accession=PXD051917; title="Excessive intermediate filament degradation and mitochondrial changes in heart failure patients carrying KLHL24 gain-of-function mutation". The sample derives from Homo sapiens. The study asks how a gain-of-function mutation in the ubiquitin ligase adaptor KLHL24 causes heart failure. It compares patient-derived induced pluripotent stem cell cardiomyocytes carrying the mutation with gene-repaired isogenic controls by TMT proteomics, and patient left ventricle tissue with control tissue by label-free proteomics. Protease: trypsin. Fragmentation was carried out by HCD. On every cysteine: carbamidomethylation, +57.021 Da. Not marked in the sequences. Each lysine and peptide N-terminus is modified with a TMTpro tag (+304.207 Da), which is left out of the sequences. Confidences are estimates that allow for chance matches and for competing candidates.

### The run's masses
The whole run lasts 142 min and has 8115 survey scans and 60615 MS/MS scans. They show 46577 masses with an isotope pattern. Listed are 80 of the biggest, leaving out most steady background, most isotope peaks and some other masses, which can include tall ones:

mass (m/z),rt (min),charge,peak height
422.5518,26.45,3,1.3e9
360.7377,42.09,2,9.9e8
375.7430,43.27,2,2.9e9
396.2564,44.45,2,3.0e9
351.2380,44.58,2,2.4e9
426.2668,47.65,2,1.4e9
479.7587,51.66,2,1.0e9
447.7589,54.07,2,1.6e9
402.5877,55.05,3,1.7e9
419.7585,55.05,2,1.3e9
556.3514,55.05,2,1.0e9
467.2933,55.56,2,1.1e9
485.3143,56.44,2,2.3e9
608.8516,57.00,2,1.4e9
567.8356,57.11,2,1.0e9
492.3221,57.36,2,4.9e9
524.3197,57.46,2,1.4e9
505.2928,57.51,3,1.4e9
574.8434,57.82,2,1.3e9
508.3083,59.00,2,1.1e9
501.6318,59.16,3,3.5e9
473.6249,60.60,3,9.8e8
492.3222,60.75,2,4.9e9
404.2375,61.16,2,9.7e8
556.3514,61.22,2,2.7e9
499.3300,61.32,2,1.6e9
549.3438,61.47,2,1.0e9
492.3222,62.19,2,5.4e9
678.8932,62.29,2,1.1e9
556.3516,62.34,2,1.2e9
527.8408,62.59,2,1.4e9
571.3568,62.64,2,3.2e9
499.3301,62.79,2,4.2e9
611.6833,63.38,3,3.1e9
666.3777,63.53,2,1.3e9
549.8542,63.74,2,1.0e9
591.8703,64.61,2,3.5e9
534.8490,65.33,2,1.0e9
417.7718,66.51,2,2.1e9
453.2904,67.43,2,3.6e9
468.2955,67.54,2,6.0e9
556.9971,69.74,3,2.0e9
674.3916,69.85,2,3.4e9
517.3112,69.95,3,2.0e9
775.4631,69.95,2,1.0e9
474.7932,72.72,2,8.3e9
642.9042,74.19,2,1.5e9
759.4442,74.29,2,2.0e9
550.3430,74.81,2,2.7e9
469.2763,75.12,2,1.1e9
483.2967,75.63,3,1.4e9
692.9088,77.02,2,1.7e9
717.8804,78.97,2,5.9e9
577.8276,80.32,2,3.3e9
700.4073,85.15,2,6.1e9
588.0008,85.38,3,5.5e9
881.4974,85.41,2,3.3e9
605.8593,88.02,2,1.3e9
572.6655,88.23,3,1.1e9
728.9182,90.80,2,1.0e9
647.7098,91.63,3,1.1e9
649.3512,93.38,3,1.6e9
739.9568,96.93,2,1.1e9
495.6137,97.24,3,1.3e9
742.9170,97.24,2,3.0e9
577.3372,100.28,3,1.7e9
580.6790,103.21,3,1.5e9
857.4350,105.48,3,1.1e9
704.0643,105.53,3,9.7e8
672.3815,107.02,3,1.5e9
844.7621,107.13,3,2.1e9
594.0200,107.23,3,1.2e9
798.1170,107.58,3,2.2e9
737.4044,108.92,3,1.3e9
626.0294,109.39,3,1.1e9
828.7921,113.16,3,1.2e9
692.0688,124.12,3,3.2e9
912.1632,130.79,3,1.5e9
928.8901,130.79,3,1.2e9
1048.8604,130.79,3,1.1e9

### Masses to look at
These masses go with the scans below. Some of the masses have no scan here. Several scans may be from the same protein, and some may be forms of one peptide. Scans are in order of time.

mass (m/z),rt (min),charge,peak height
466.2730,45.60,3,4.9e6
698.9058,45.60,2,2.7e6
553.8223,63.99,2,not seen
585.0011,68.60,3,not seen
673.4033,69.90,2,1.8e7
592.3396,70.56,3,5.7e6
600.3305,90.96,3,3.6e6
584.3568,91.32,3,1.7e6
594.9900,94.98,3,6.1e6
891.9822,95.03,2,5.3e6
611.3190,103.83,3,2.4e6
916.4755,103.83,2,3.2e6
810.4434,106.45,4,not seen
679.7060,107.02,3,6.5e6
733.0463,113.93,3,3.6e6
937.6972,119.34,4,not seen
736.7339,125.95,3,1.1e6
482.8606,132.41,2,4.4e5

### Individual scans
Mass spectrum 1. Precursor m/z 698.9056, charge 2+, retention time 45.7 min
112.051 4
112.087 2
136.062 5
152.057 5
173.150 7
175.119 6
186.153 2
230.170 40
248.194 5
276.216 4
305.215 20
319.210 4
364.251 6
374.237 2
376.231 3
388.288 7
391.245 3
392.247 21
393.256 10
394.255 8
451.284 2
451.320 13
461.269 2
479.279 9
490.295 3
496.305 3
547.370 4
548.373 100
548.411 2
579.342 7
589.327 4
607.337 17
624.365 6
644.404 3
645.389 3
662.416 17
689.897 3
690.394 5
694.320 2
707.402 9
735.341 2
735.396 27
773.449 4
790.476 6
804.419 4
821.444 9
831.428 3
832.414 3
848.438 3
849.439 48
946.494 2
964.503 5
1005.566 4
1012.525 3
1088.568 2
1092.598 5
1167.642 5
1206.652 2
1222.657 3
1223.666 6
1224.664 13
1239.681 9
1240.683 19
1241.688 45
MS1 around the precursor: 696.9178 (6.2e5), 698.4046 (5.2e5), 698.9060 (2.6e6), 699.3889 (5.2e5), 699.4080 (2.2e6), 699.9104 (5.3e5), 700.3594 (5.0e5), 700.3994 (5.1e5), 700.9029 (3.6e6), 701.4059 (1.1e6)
Best hit: SSQQNPK (prob. 99%)
Matched peaks: y1 +K at 451.32; y2 +P at 548.37; y3 +N at 662.42; y4 +Q at 790.48; y6 +SQ at 1005.57; b1 +S at 392.25; b2 +S at 479.28; b3 +Q at 607.34; b4 +Q at 735.40; b5 +N at 849.44; b6 +P at 946.49; y3-H2O at 644.40; y3-NH3 at 645.39; y4-NH3 at 773.45; b2-H2O at 461.27; b3-H2O at 589.33; b5-H2O at 831.43; b5-NH3 at 832.41; a1 at 364.25; a2 at 451.28; a3 at 579.34; a4 at 707.40; a5 at 821.44; parent-H2O²⁺ at 689.90; parent-NH3²⁺ at 690.39; tag ion at 305.22

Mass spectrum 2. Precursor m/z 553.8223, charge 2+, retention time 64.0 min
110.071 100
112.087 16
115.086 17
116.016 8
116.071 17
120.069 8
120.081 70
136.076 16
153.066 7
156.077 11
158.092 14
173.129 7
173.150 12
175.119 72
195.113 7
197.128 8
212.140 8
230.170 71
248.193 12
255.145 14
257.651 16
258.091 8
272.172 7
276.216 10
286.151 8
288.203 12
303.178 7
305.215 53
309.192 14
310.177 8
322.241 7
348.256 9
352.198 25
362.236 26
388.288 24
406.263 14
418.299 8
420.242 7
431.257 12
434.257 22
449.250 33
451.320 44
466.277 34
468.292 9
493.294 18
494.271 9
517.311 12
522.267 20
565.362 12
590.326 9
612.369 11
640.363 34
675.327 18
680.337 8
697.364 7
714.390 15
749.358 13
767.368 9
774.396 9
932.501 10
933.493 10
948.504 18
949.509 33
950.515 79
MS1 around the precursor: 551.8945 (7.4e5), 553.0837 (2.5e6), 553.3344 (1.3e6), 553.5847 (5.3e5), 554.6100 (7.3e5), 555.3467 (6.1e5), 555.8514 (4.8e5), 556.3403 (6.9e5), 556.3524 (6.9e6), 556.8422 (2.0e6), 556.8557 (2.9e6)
Best hit: unknown

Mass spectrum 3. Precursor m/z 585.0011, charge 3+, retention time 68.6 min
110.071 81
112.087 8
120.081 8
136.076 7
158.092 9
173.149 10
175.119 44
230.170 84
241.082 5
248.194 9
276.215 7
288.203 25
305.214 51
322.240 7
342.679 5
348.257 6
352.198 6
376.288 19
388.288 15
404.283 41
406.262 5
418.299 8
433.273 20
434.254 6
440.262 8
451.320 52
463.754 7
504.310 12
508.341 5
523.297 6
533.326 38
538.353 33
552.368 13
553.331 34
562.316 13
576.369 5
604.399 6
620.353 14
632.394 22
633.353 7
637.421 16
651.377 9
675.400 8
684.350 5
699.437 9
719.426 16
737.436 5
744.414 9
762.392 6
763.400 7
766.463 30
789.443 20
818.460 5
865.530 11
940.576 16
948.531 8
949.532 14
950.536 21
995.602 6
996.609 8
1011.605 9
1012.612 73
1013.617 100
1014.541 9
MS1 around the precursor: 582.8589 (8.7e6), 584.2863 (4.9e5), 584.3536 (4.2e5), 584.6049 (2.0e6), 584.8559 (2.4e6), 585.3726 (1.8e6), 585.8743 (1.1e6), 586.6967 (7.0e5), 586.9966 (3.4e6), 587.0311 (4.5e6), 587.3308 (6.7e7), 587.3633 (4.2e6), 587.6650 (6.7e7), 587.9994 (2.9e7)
Best hit: QELNHQFTK (prob. 99%)
Matched peaks: y1 +K at 451.32; y2 +T at 552.37; y3 +F at 699.44; b1 +Q at 433.27; b2 +E at 562.32; b3 +L at 675.40; b4 +N at 789.44; b5²⁺ +H at 463.75; H immonium at 110.07; F immonium at 120.08; tag ion at 305.21

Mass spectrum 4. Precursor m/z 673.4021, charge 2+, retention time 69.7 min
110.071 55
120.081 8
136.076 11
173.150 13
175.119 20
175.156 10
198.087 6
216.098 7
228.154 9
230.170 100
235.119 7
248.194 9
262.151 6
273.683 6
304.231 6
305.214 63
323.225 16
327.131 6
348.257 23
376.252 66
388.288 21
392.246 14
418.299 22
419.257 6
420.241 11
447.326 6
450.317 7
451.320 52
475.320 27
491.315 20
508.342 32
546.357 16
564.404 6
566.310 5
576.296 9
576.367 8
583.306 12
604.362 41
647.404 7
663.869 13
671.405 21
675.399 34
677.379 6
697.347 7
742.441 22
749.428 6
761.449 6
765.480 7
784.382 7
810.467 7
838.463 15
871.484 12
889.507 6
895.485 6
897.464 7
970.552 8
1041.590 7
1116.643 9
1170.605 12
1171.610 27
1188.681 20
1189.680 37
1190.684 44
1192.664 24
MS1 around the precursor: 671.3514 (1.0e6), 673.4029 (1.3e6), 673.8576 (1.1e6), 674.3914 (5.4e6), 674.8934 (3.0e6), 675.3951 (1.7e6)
Best hit: AVEAYGK (prob. 99%)
Matched peaks: y1 +K at 451.32; y2 +G at 508.34; y3 +Y at 671.41; y4 +A at 742.44; y5 +E at 871.48; y6 +V at 970.55; b1 +A at 376.25; b2 +V at 475.32; b3 +E at 604.36; b4 +A at 675.40; b5 +Y at 838.46; b6 +G at 895.49; y2-NH3 at 491.32; a1 at 348.26; a2 at 447.33; a3 at 576.37; a4 at 647.40; a5 at 810.47; Y immonium at 136.08; tag ion at 305.21

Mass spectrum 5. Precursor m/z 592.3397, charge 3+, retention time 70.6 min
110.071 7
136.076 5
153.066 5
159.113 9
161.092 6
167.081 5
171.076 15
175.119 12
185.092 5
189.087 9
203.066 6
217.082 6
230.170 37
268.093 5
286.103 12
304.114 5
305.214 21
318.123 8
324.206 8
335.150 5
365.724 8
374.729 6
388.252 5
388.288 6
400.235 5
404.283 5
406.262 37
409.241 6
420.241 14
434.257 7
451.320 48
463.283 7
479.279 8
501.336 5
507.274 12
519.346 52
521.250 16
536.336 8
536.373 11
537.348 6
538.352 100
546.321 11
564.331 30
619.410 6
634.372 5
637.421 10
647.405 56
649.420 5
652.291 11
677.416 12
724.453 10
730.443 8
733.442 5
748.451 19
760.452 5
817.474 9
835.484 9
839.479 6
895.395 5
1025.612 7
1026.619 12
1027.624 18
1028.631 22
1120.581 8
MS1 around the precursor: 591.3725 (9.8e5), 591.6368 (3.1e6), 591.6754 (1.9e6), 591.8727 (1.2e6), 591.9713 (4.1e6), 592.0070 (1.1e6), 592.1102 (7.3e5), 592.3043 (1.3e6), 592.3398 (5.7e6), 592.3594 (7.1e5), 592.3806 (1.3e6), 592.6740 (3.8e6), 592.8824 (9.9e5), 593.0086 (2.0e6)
Best hit: TLQTSTDSVSK (prob. 99%)
Matched peaks: y1 +K at 451.32; y2 +S at 538.35; y3 +V at 637.42; y4 +S at 724.45; y5 +D at 839.48; y5²⁺ at 420.24; b1 +T at 406.26; b2 +L at 519.35; b3 +Q at 647.41; b4 +T at 748.45; b5 +S at 835.48; b2-H2O at 501.34; b4-H2O at 730.44; b5-H2O at 817.47; b8-H2O at 1120.58; a3 at 619.41; int TS-CO at 161.09; int TS-H2O at 171.08; int TS at 189.09; int DS at 203.07; int TD at 217.08; int STD-H2O at 286.10; int STD at 304.11; tag ion at 305.21
Probably mixed in: TGTLTTNQMSVCR, 3+, precursor 591.64. Ions: y1 at 175.12; y2 at 335.15; b2 at 463.28; y4 at 521.25; b3 at 564.33; y5 at 652.29; b4 at 677.42

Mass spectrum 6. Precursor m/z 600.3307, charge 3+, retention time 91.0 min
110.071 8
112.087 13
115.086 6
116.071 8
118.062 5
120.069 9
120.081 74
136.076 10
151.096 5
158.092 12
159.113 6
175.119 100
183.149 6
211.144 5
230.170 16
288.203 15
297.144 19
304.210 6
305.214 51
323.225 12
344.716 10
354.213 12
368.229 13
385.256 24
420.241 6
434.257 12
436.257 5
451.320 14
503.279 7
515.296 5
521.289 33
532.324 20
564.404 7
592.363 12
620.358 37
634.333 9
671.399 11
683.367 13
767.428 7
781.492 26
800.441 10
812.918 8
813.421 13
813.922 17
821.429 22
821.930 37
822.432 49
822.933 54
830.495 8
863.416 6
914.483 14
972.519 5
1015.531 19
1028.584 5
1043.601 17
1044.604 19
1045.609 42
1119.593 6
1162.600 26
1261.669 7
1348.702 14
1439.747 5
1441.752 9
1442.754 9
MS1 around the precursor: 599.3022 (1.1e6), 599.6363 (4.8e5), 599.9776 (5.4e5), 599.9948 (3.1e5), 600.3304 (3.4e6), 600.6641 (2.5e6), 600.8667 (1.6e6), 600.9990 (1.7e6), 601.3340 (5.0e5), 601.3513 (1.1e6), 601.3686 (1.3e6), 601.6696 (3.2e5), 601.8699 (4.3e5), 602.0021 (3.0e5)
Best hit: ESVFTNERFPLR (prob. 99%)
Matched peaks: y1 +R at 175.12; y2 +L at 288.20; y3 +P at 385.26; y4 +F at 532.32; y5²⁺ +R at 344.72; y11²⁺ at 683.37; b1 +E at 434.26; b2 +S at 521.29; b3 +V at 620.36; b4 +F at 767.43; b8²⁺ at 634.33; y1-NH3 at 158.09; y3-NH3 at 368.23; y4-NH3 at 515.30; y5-NH3 at 671.40; y6-NH3 at 800.44; y7-NH3 at 914.48; y8-NH3 at 1015.53; y9-NH3 at 1162.60; y10-NH3 at 1261.67; y11-NH3 at 1348.70; b2-H2O at 503.28; a3 at 592.36; int PL-CO at 183.15; int PL at 211.14; R-NH3 immonium at 112.09; F immonium at 120.08; tag ion at 305.21

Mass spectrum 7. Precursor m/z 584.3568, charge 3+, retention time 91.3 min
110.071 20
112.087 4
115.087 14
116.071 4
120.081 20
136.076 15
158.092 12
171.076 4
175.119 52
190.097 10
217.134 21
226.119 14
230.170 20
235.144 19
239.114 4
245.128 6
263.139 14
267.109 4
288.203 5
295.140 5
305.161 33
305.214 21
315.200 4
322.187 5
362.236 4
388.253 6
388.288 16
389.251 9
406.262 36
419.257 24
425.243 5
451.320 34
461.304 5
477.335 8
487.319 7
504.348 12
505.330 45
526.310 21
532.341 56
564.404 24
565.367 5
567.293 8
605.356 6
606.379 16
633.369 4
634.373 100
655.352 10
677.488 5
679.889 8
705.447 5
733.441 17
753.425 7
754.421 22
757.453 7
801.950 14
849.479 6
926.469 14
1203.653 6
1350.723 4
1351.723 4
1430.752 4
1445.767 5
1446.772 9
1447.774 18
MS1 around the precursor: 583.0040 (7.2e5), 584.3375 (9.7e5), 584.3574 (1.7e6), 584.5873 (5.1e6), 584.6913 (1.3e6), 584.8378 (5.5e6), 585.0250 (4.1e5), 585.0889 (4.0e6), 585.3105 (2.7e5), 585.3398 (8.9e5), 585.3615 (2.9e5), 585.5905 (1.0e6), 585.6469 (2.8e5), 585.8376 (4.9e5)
Best hit: NIPQSTEILK (prob. 99%)
Matched peaks: y1 +K at 451.32; y2 +L at 564.40; y3 +I at 677.49; b1 +N at 419.26; b2 +I at 532.34; b4 +PQ at 757.45; a2 at 504.35; tag ion at 305.21
Probably mixed in: TVEVPFKGDVEHTIR, 4+, precursor 584.59. Ions: y1 at 175.12; y2 at 288.20; y3 at 389.25; b2 at 505.33; y4 at 526.31; b3 at 634.37; y5 at 655.35; b4 at 733.44; y6 at 754.42; y8 at 926.47

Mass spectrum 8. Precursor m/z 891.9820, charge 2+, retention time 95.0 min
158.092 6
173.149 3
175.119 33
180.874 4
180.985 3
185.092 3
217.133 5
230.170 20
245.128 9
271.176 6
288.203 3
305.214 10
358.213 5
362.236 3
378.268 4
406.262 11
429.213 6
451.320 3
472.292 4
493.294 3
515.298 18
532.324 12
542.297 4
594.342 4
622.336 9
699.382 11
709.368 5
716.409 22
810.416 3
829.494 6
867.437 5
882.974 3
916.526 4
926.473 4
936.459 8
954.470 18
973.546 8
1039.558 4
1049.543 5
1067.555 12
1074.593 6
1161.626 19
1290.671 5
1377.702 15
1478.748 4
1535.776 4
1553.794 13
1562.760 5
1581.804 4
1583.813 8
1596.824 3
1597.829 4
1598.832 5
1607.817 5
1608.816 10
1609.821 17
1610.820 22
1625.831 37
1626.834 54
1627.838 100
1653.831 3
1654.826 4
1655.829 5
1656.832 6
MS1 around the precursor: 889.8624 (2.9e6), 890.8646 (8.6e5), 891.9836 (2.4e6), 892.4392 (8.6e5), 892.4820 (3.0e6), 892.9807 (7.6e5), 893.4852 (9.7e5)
Best hit: TSESTGSLPSPFLR (prob. 99%)
Matched peaks: y1 +R at 175.12; y2 +L at 288.20; y4 +PF at 532.32; y6 +PS at 716.41; y7 +L at 829.49; y8 +S at 916.53; y9 +G at 973.55; y10 +T at 1074.59; y11 +S at 1161.63; y12 +E at 1290.67; y13 +S at 1377.70; b1 +T at 406.26; b2 +S at 493.29; b3 +E at 622.34; b4 +S at 709.37; b5 +T at 810.42; b6 +G at 867.44; b7 +S at 954.47; b8 +L at 1067.56; y1-NH3 at 158.09; y2-NH3 at 271.18; y4-NH3 at 515.30; y6-NH3 at 699.38; b7-H2O at 936.46; b8-H2O at 1049.54; a1 at 378.27; a3 at 594.34; a7 at 926.47; a8 at 1039.56; parent-H2O²⁺ at 882.97; int PS at 185.09; int PF-CO at 217.13; int PF at 245.13; int PFL at 358.21; int PSPF at 429.21; int PSPFL at 542.30; tag ion at 305.21

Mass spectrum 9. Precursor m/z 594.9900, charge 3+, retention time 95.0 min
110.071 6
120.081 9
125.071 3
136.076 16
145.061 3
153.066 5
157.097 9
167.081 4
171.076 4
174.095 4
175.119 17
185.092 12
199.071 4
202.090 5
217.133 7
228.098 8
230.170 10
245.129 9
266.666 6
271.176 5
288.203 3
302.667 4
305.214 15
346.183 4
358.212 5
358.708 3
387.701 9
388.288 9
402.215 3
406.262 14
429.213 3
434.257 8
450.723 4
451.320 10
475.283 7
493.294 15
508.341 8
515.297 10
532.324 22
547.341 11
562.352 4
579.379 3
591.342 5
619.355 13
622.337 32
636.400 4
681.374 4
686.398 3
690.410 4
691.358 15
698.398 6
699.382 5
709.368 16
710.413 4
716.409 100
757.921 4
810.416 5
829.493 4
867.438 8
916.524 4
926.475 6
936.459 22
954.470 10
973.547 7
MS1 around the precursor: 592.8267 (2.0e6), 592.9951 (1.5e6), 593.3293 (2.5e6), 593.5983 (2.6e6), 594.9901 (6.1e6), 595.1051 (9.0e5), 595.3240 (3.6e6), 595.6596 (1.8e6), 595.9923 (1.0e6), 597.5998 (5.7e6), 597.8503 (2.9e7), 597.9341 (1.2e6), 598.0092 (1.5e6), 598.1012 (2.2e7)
Same neutral mass as scan 8, at another charge and at about the same time. Shared peaks include that scan's b7, y1, y2, y4, y6, y7, y8 and y9.
Best hit: TSESTGSLPSPFLR (prob. 99%)
Matched peaks: y1 +R at 175.12; y2 +L at 288.20; y4 +PF at 532.32; y4²⁺ at 266.67; y5 +S at 619.36; y6 +P at 716.41; y6²⁺ at 358.71; y7 +L at 829.49; y8 +S at 916.52; y9 +G at 973.55; b1 +T at 406.26; b2 +S at 493.29; b3 +E at 622.34; b4 +S at 709.37; b5 +T at 810.42; b6 +G at 867.44; b7 +S at 954.47; y2-NH3 at 271.18; y4-NH3 at 515.30; y6-H2O at 698.40; y6-NH3 at 699.38; b2-H2O at 475.28; b4-H2O at 691.36; b7-H2O at 936.46; a4 at 681.37; a7 at 926.48; int GS at 145.06; int PS-CO at 157.10; int PS-H2O at 167.08; int PS at 185.09; int PF-CO at 217.13; int PF at 245.13; int PFL at 358.21; int PSPF at 429.21; F immonium at 120.08; tag ion at 305.21

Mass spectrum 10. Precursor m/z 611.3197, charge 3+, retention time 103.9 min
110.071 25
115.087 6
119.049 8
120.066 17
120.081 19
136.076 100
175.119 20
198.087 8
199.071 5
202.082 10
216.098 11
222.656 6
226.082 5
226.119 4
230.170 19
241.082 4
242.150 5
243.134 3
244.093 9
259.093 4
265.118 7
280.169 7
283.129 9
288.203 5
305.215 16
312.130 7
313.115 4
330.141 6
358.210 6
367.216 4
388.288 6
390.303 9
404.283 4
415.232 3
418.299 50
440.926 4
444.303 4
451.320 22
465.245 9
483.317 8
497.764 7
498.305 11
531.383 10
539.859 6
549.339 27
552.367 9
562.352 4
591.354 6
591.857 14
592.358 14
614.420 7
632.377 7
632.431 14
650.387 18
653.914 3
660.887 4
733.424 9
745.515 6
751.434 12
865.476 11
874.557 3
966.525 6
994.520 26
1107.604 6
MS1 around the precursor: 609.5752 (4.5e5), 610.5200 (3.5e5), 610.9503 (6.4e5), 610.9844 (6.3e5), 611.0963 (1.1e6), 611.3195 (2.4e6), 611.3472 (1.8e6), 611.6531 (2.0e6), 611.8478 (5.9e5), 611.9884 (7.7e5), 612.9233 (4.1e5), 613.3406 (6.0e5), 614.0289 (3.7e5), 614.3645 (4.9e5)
Best hit: LMTTNEIQSNIYT (prob. 99%)
Matched peaks: y1 +T at 120.07; y2 +Y at 283.13; b1 +L at 418.30; b2 +M at 549.34; b3 +T at 650.39; b4 +T at 751.43; b5 +N at 865.48; b6 +E at 994.52; b7 +I at 1107.60; y2-H2O at 265.12; b3-H2O at 632.38; b4-H2O at 733.42; a1 at 390.30; a6 at 966.53; int TN-H2O at 198.09; int SN at 202.08; int TN at 216.10; int NE-H2O at 226.08; int IQ at 242.15; int EI at 243.13; int NE at 244.09; int QSN-H2O at 312.13; int QSN at 330.14; Y immonium at 136.08; tag ion at 305.22

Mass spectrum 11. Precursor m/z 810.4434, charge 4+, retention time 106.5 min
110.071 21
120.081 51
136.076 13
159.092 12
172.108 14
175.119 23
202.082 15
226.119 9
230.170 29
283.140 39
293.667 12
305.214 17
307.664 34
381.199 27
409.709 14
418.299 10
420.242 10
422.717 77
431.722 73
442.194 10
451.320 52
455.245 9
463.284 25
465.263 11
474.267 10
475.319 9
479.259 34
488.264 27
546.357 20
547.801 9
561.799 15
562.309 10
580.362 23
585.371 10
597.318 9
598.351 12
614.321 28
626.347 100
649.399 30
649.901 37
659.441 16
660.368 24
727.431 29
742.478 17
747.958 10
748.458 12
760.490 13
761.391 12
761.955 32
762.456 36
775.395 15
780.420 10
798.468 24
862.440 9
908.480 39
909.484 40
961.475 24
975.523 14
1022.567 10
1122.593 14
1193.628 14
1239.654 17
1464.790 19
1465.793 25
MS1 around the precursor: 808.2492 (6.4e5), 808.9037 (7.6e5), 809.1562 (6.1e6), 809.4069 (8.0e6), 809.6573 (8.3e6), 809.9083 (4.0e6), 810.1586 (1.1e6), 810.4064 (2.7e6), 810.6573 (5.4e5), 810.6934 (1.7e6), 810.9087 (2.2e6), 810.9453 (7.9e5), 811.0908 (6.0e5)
Best hit: AVQTRPVLQPQPGSLNSSIWDGSEVLR (prob. 90%)
Matched peaks: y1 +R at 175.12; y6 at 660.37; y7 +D at 775.40; y8 +W at 961.48; b2 +AV at 475.32; b8²⁺ at 585.37; b9²⁺ +Q at 649.40; b11²⁺ +PQ at 761.96; y5-NH3²⁺ at 293.67; W immonium at 159.09; tag ion at 305.21; b9²⁺ isotope at 649.90; b11²⁺ isotope at 762.46
Probably mixed in: DGHFTLFAPTNEAFEK, 3+, precursor 811.43. Ions: y1 at 451.32; y2 at 580.36; b3 at 614.32; y3 at 727.43; b4 at 761.39; y4 at 798.47; b5 at 862.44; b6 at 975.52; b7 at 1122.59; b8 at 1193.63; y8 at 1239.65

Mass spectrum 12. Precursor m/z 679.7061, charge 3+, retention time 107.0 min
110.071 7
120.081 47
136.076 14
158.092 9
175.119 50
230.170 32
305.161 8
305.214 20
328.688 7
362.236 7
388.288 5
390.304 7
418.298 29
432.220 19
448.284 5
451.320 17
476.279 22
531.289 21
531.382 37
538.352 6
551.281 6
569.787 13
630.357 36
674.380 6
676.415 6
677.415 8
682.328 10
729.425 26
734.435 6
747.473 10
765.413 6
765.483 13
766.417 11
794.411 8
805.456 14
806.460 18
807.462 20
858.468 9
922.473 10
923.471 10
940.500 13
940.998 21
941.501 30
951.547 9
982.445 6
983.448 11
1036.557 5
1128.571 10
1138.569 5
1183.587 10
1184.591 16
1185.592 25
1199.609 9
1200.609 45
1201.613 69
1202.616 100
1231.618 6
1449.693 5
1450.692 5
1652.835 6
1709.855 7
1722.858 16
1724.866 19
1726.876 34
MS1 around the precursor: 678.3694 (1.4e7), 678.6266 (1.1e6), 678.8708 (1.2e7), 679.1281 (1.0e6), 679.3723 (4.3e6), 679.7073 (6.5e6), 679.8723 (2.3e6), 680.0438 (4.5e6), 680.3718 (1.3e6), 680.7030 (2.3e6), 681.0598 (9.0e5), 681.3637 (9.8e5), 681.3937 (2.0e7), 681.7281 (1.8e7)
Best hit: LLFSADNNEVVVGAER (prob. 99%)
Matched peaks: y1 +R at 175.12; y4 +GAE at 432.22; y5 +V at 531.29; y6 +V at 630.36; y7 +V at 729.43; y8 +E at 858.47; b1 +L at 418.30; b2 +L at 531.38; b4 +FS at 765.48; b6 +AD at 951.55; y1-NH3 at 158.09; b4-H2O at 747.47; a1 at 390.30; F immonium at 120.08; tag ion at 305.21

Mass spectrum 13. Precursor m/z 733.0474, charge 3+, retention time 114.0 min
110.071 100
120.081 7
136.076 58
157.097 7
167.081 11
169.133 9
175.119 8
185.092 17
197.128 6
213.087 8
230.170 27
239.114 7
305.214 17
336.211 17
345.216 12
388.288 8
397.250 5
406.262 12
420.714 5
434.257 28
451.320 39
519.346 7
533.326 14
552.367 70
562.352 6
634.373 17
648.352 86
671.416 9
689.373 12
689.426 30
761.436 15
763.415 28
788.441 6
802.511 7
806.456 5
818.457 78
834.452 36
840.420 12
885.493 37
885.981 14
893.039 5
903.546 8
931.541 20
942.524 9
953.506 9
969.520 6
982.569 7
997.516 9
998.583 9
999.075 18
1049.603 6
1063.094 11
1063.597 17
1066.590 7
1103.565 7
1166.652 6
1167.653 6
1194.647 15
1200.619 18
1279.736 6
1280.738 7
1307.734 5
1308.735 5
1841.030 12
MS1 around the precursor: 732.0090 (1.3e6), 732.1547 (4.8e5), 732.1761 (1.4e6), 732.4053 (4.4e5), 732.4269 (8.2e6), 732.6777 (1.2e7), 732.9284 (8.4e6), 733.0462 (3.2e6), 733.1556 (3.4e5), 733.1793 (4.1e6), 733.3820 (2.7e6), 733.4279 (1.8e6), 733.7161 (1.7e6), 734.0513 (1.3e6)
Best hit: TIDEAYPSMPVGITGWR (prob. 99%)
Matched peaks: y1 +R at 175.12; y6 at 689.37; y7 +V at 788.44; y8 +P at 885.49; y10 +SM at 1103.57; y11 +P at 1200.62; b1 +T at 406.26; b2 +I at 519.35; b3 +D at 634.37; b4 +E at 763.42; b5 +A at 834.45; b6 +Y at 997.52; a5 at 806.46; a6 at 969.52; Y immonium at 136.08; tag ion at 305.21
Probably mixed in: EVDIGIPDATGRLEILQIHTK, 4+, precursor 732.43. Ions: y1 at 451.32; b2 at 533.33; y2 at 552.37; b3 at 648.35; y3 at 689.43; b4 at 761.44; y4 at 802.51; b5 at 818.46; b6 at 931.54

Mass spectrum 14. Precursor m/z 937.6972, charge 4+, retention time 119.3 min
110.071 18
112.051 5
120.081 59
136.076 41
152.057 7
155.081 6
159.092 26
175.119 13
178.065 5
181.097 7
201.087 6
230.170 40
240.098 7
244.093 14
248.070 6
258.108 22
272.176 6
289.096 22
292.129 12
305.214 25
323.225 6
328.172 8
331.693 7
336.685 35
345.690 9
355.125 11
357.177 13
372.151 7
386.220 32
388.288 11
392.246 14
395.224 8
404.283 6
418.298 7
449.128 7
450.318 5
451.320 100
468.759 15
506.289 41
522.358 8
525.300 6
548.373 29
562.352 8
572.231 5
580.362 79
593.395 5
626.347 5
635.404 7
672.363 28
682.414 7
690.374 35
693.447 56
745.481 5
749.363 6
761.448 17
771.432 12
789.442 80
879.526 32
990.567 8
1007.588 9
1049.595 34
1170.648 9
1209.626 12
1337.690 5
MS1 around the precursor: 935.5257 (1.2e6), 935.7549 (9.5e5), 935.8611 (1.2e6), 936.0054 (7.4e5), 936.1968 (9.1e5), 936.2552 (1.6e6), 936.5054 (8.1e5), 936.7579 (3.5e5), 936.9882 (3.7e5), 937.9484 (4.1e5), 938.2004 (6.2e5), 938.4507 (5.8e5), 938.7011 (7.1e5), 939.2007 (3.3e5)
Best hit: SNPSVFLCQCSCYVAEDQQYQWLEK (prob. 99%)
Matched peaks: y1 +K at 451.32; y2 +E at 580.36; y3 +L at 693.45; y4 +W at 879.53; y5 +Q at 1007.59; y6 +Y at 1170.65; b1 +S at 392.25; b2 +N at 506.29; b4 +PS at 690.37; b5 +V at 789.44; b7 +FL at 1049.60; b8 +C at 1209.63; b9 +Q at 1337.69; y2-H2O at 562.35; y5-NH3 at 990.57; b4-H2O at 672.36; b5-H2O at 771.43; a5 at 761.45; int AE at 201.09; int DQ at 244.09; int CS at 248.07; int CQ at 289.10; int QY at 292.13; int DQQ at 372.15; int CQC at 449.13; F immonium at 120.08; Y immonium at 136.08; W immonium at 159.09; tag ion at 305.21

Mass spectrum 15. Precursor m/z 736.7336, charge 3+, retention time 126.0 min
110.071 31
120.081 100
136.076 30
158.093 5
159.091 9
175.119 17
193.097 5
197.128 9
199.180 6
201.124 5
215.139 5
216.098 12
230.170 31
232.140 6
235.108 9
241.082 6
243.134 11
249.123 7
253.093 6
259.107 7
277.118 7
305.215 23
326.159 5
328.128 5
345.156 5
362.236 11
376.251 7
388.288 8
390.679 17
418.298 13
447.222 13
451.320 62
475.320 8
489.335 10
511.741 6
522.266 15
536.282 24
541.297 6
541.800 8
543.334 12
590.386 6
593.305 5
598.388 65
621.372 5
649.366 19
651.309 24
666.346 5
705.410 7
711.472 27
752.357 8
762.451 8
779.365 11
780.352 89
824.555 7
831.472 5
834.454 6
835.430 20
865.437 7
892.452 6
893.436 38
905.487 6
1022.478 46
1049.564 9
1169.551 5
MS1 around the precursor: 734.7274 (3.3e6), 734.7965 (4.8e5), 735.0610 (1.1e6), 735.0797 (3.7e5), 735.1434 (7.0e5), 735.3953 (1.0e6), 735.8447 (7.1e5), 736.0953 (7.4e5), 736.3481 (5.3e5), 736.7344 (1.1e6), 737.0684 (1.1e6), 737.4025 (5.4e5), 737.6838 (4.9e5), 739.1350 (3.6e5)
Best hit: GCEEIEFSQLIFK (prob. 99%)
Matched peaks: y1 +K at 451.32; y2 +F at 598.39; y3 +I at 711.47; y4 +L at 824.56; b1 +G at 362.24; b2 +C at 522.27; b3 +E at 651.31; b4 +E at 780.35; b5 +I at 893.44; b6 +E at 1022.48; b7 +F at 1169.55; a4 at 752.36; a5 at 865.44; int EI-CO at 215.14; int SQ at 216.10; int FS at 235.11; int EI at 243.13; int EF-CO at 249.12; int EF-H2O at 259.11; int EF at 277.12; F immonium at 120.08; tag ion at 305.22

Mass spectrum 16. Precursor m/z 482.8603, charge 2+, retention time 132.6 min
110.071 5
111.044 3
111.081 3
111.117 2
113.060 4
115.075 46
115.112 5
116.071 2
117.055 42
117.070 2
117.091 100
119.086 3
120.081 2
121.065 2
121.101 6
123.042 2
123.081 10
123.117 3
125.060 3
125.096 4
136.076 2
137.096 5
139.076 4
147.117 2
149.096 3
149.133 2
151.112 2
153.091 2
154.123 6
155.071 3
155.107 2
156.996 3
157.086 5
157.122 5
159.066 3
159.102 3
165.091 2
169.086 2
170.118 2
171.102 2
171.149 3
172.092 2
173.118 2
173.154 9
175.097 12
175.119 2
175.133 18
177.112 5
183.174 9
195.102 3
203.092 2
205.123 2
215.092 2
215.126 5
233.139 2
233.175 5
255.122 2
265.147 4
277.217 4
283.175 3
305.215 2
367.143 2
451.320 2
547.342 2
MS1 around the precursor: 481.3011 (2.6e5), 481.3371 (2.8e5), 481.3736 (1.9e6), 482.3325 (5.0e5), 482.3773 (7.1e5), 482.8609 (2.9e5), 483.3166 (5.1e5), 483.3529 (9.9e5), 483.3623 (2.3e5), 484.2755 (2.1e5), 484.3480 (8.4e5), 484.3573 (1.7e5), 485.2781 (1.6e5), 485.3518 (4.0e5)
Best hit: unknown

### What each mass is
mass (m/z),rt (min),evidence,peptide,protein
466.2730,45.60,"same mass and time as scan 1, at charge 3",SSQQNPK,ALPK2
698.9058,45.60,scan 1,SSQQNPK,ALPK2
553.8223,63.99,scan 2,not assigned,-
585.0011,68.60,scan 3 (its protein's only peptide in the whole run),QELNHQFTK,DTX3L (rests on one peptide)
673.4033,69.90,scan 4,AVEAYGK,SGCD
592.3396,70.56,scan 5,TLQTSTDSVSK,ALPK2
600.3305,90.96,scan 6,ESVFTNERFPLR,BUD23
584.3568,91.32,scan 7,NIPQSTEILK,PSMG1
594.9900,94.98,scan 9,TSESTGSLPSPFLR,PSMG1
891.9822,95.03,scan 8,TSESTGSLPSPFLR,PSMG1
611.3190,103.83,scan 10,LMTTNEIQSNIYT,PSMG1
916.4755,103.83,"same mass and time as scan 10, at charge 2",LMTTNEIQSNIYT,PSMG1
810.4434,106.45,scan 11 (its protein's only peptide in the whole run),AVQTRPVLQPQPGSLNSSIWDGSEVLR,PATL1 (rests on one peptide)
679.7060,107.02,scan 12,LLFSADNNEVVVGAER,SGCD
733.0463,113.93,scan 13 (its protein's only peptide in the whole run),TIDEAYPSMPVGITGWR,MTIF2 (rests on one peptide)
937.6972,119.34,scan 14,SNPSVFLCQCSCYVAEDQQYQWLEK,PSMG1
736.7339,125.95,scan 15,GCEEIEFSQLIFK,ALPK2
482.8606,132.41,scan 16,not assigned,-

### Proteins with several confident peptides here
- Scans 1, 5 and 15: 3 peptides of Alpha-protein kinase 2 (ALPK2, Q86TB3). These scans cover residues 259-265, 614-624 and 1889-1901 of its 2170 residues.
- Scans 4 and 12: 2 peptides of Delta-sarcoglycan (SGCD, Q92629). These scans cover residues 130-136 and 147-162 of its 289 residues.
- Scans 7, 8, 9, 10 and 14: 4 peptides of Proteasome assembly chaperone 1 (PSMG1, O95456). These scans cover residues 128-152, 177-190, 265-274 and 276-288 of its 288 residues.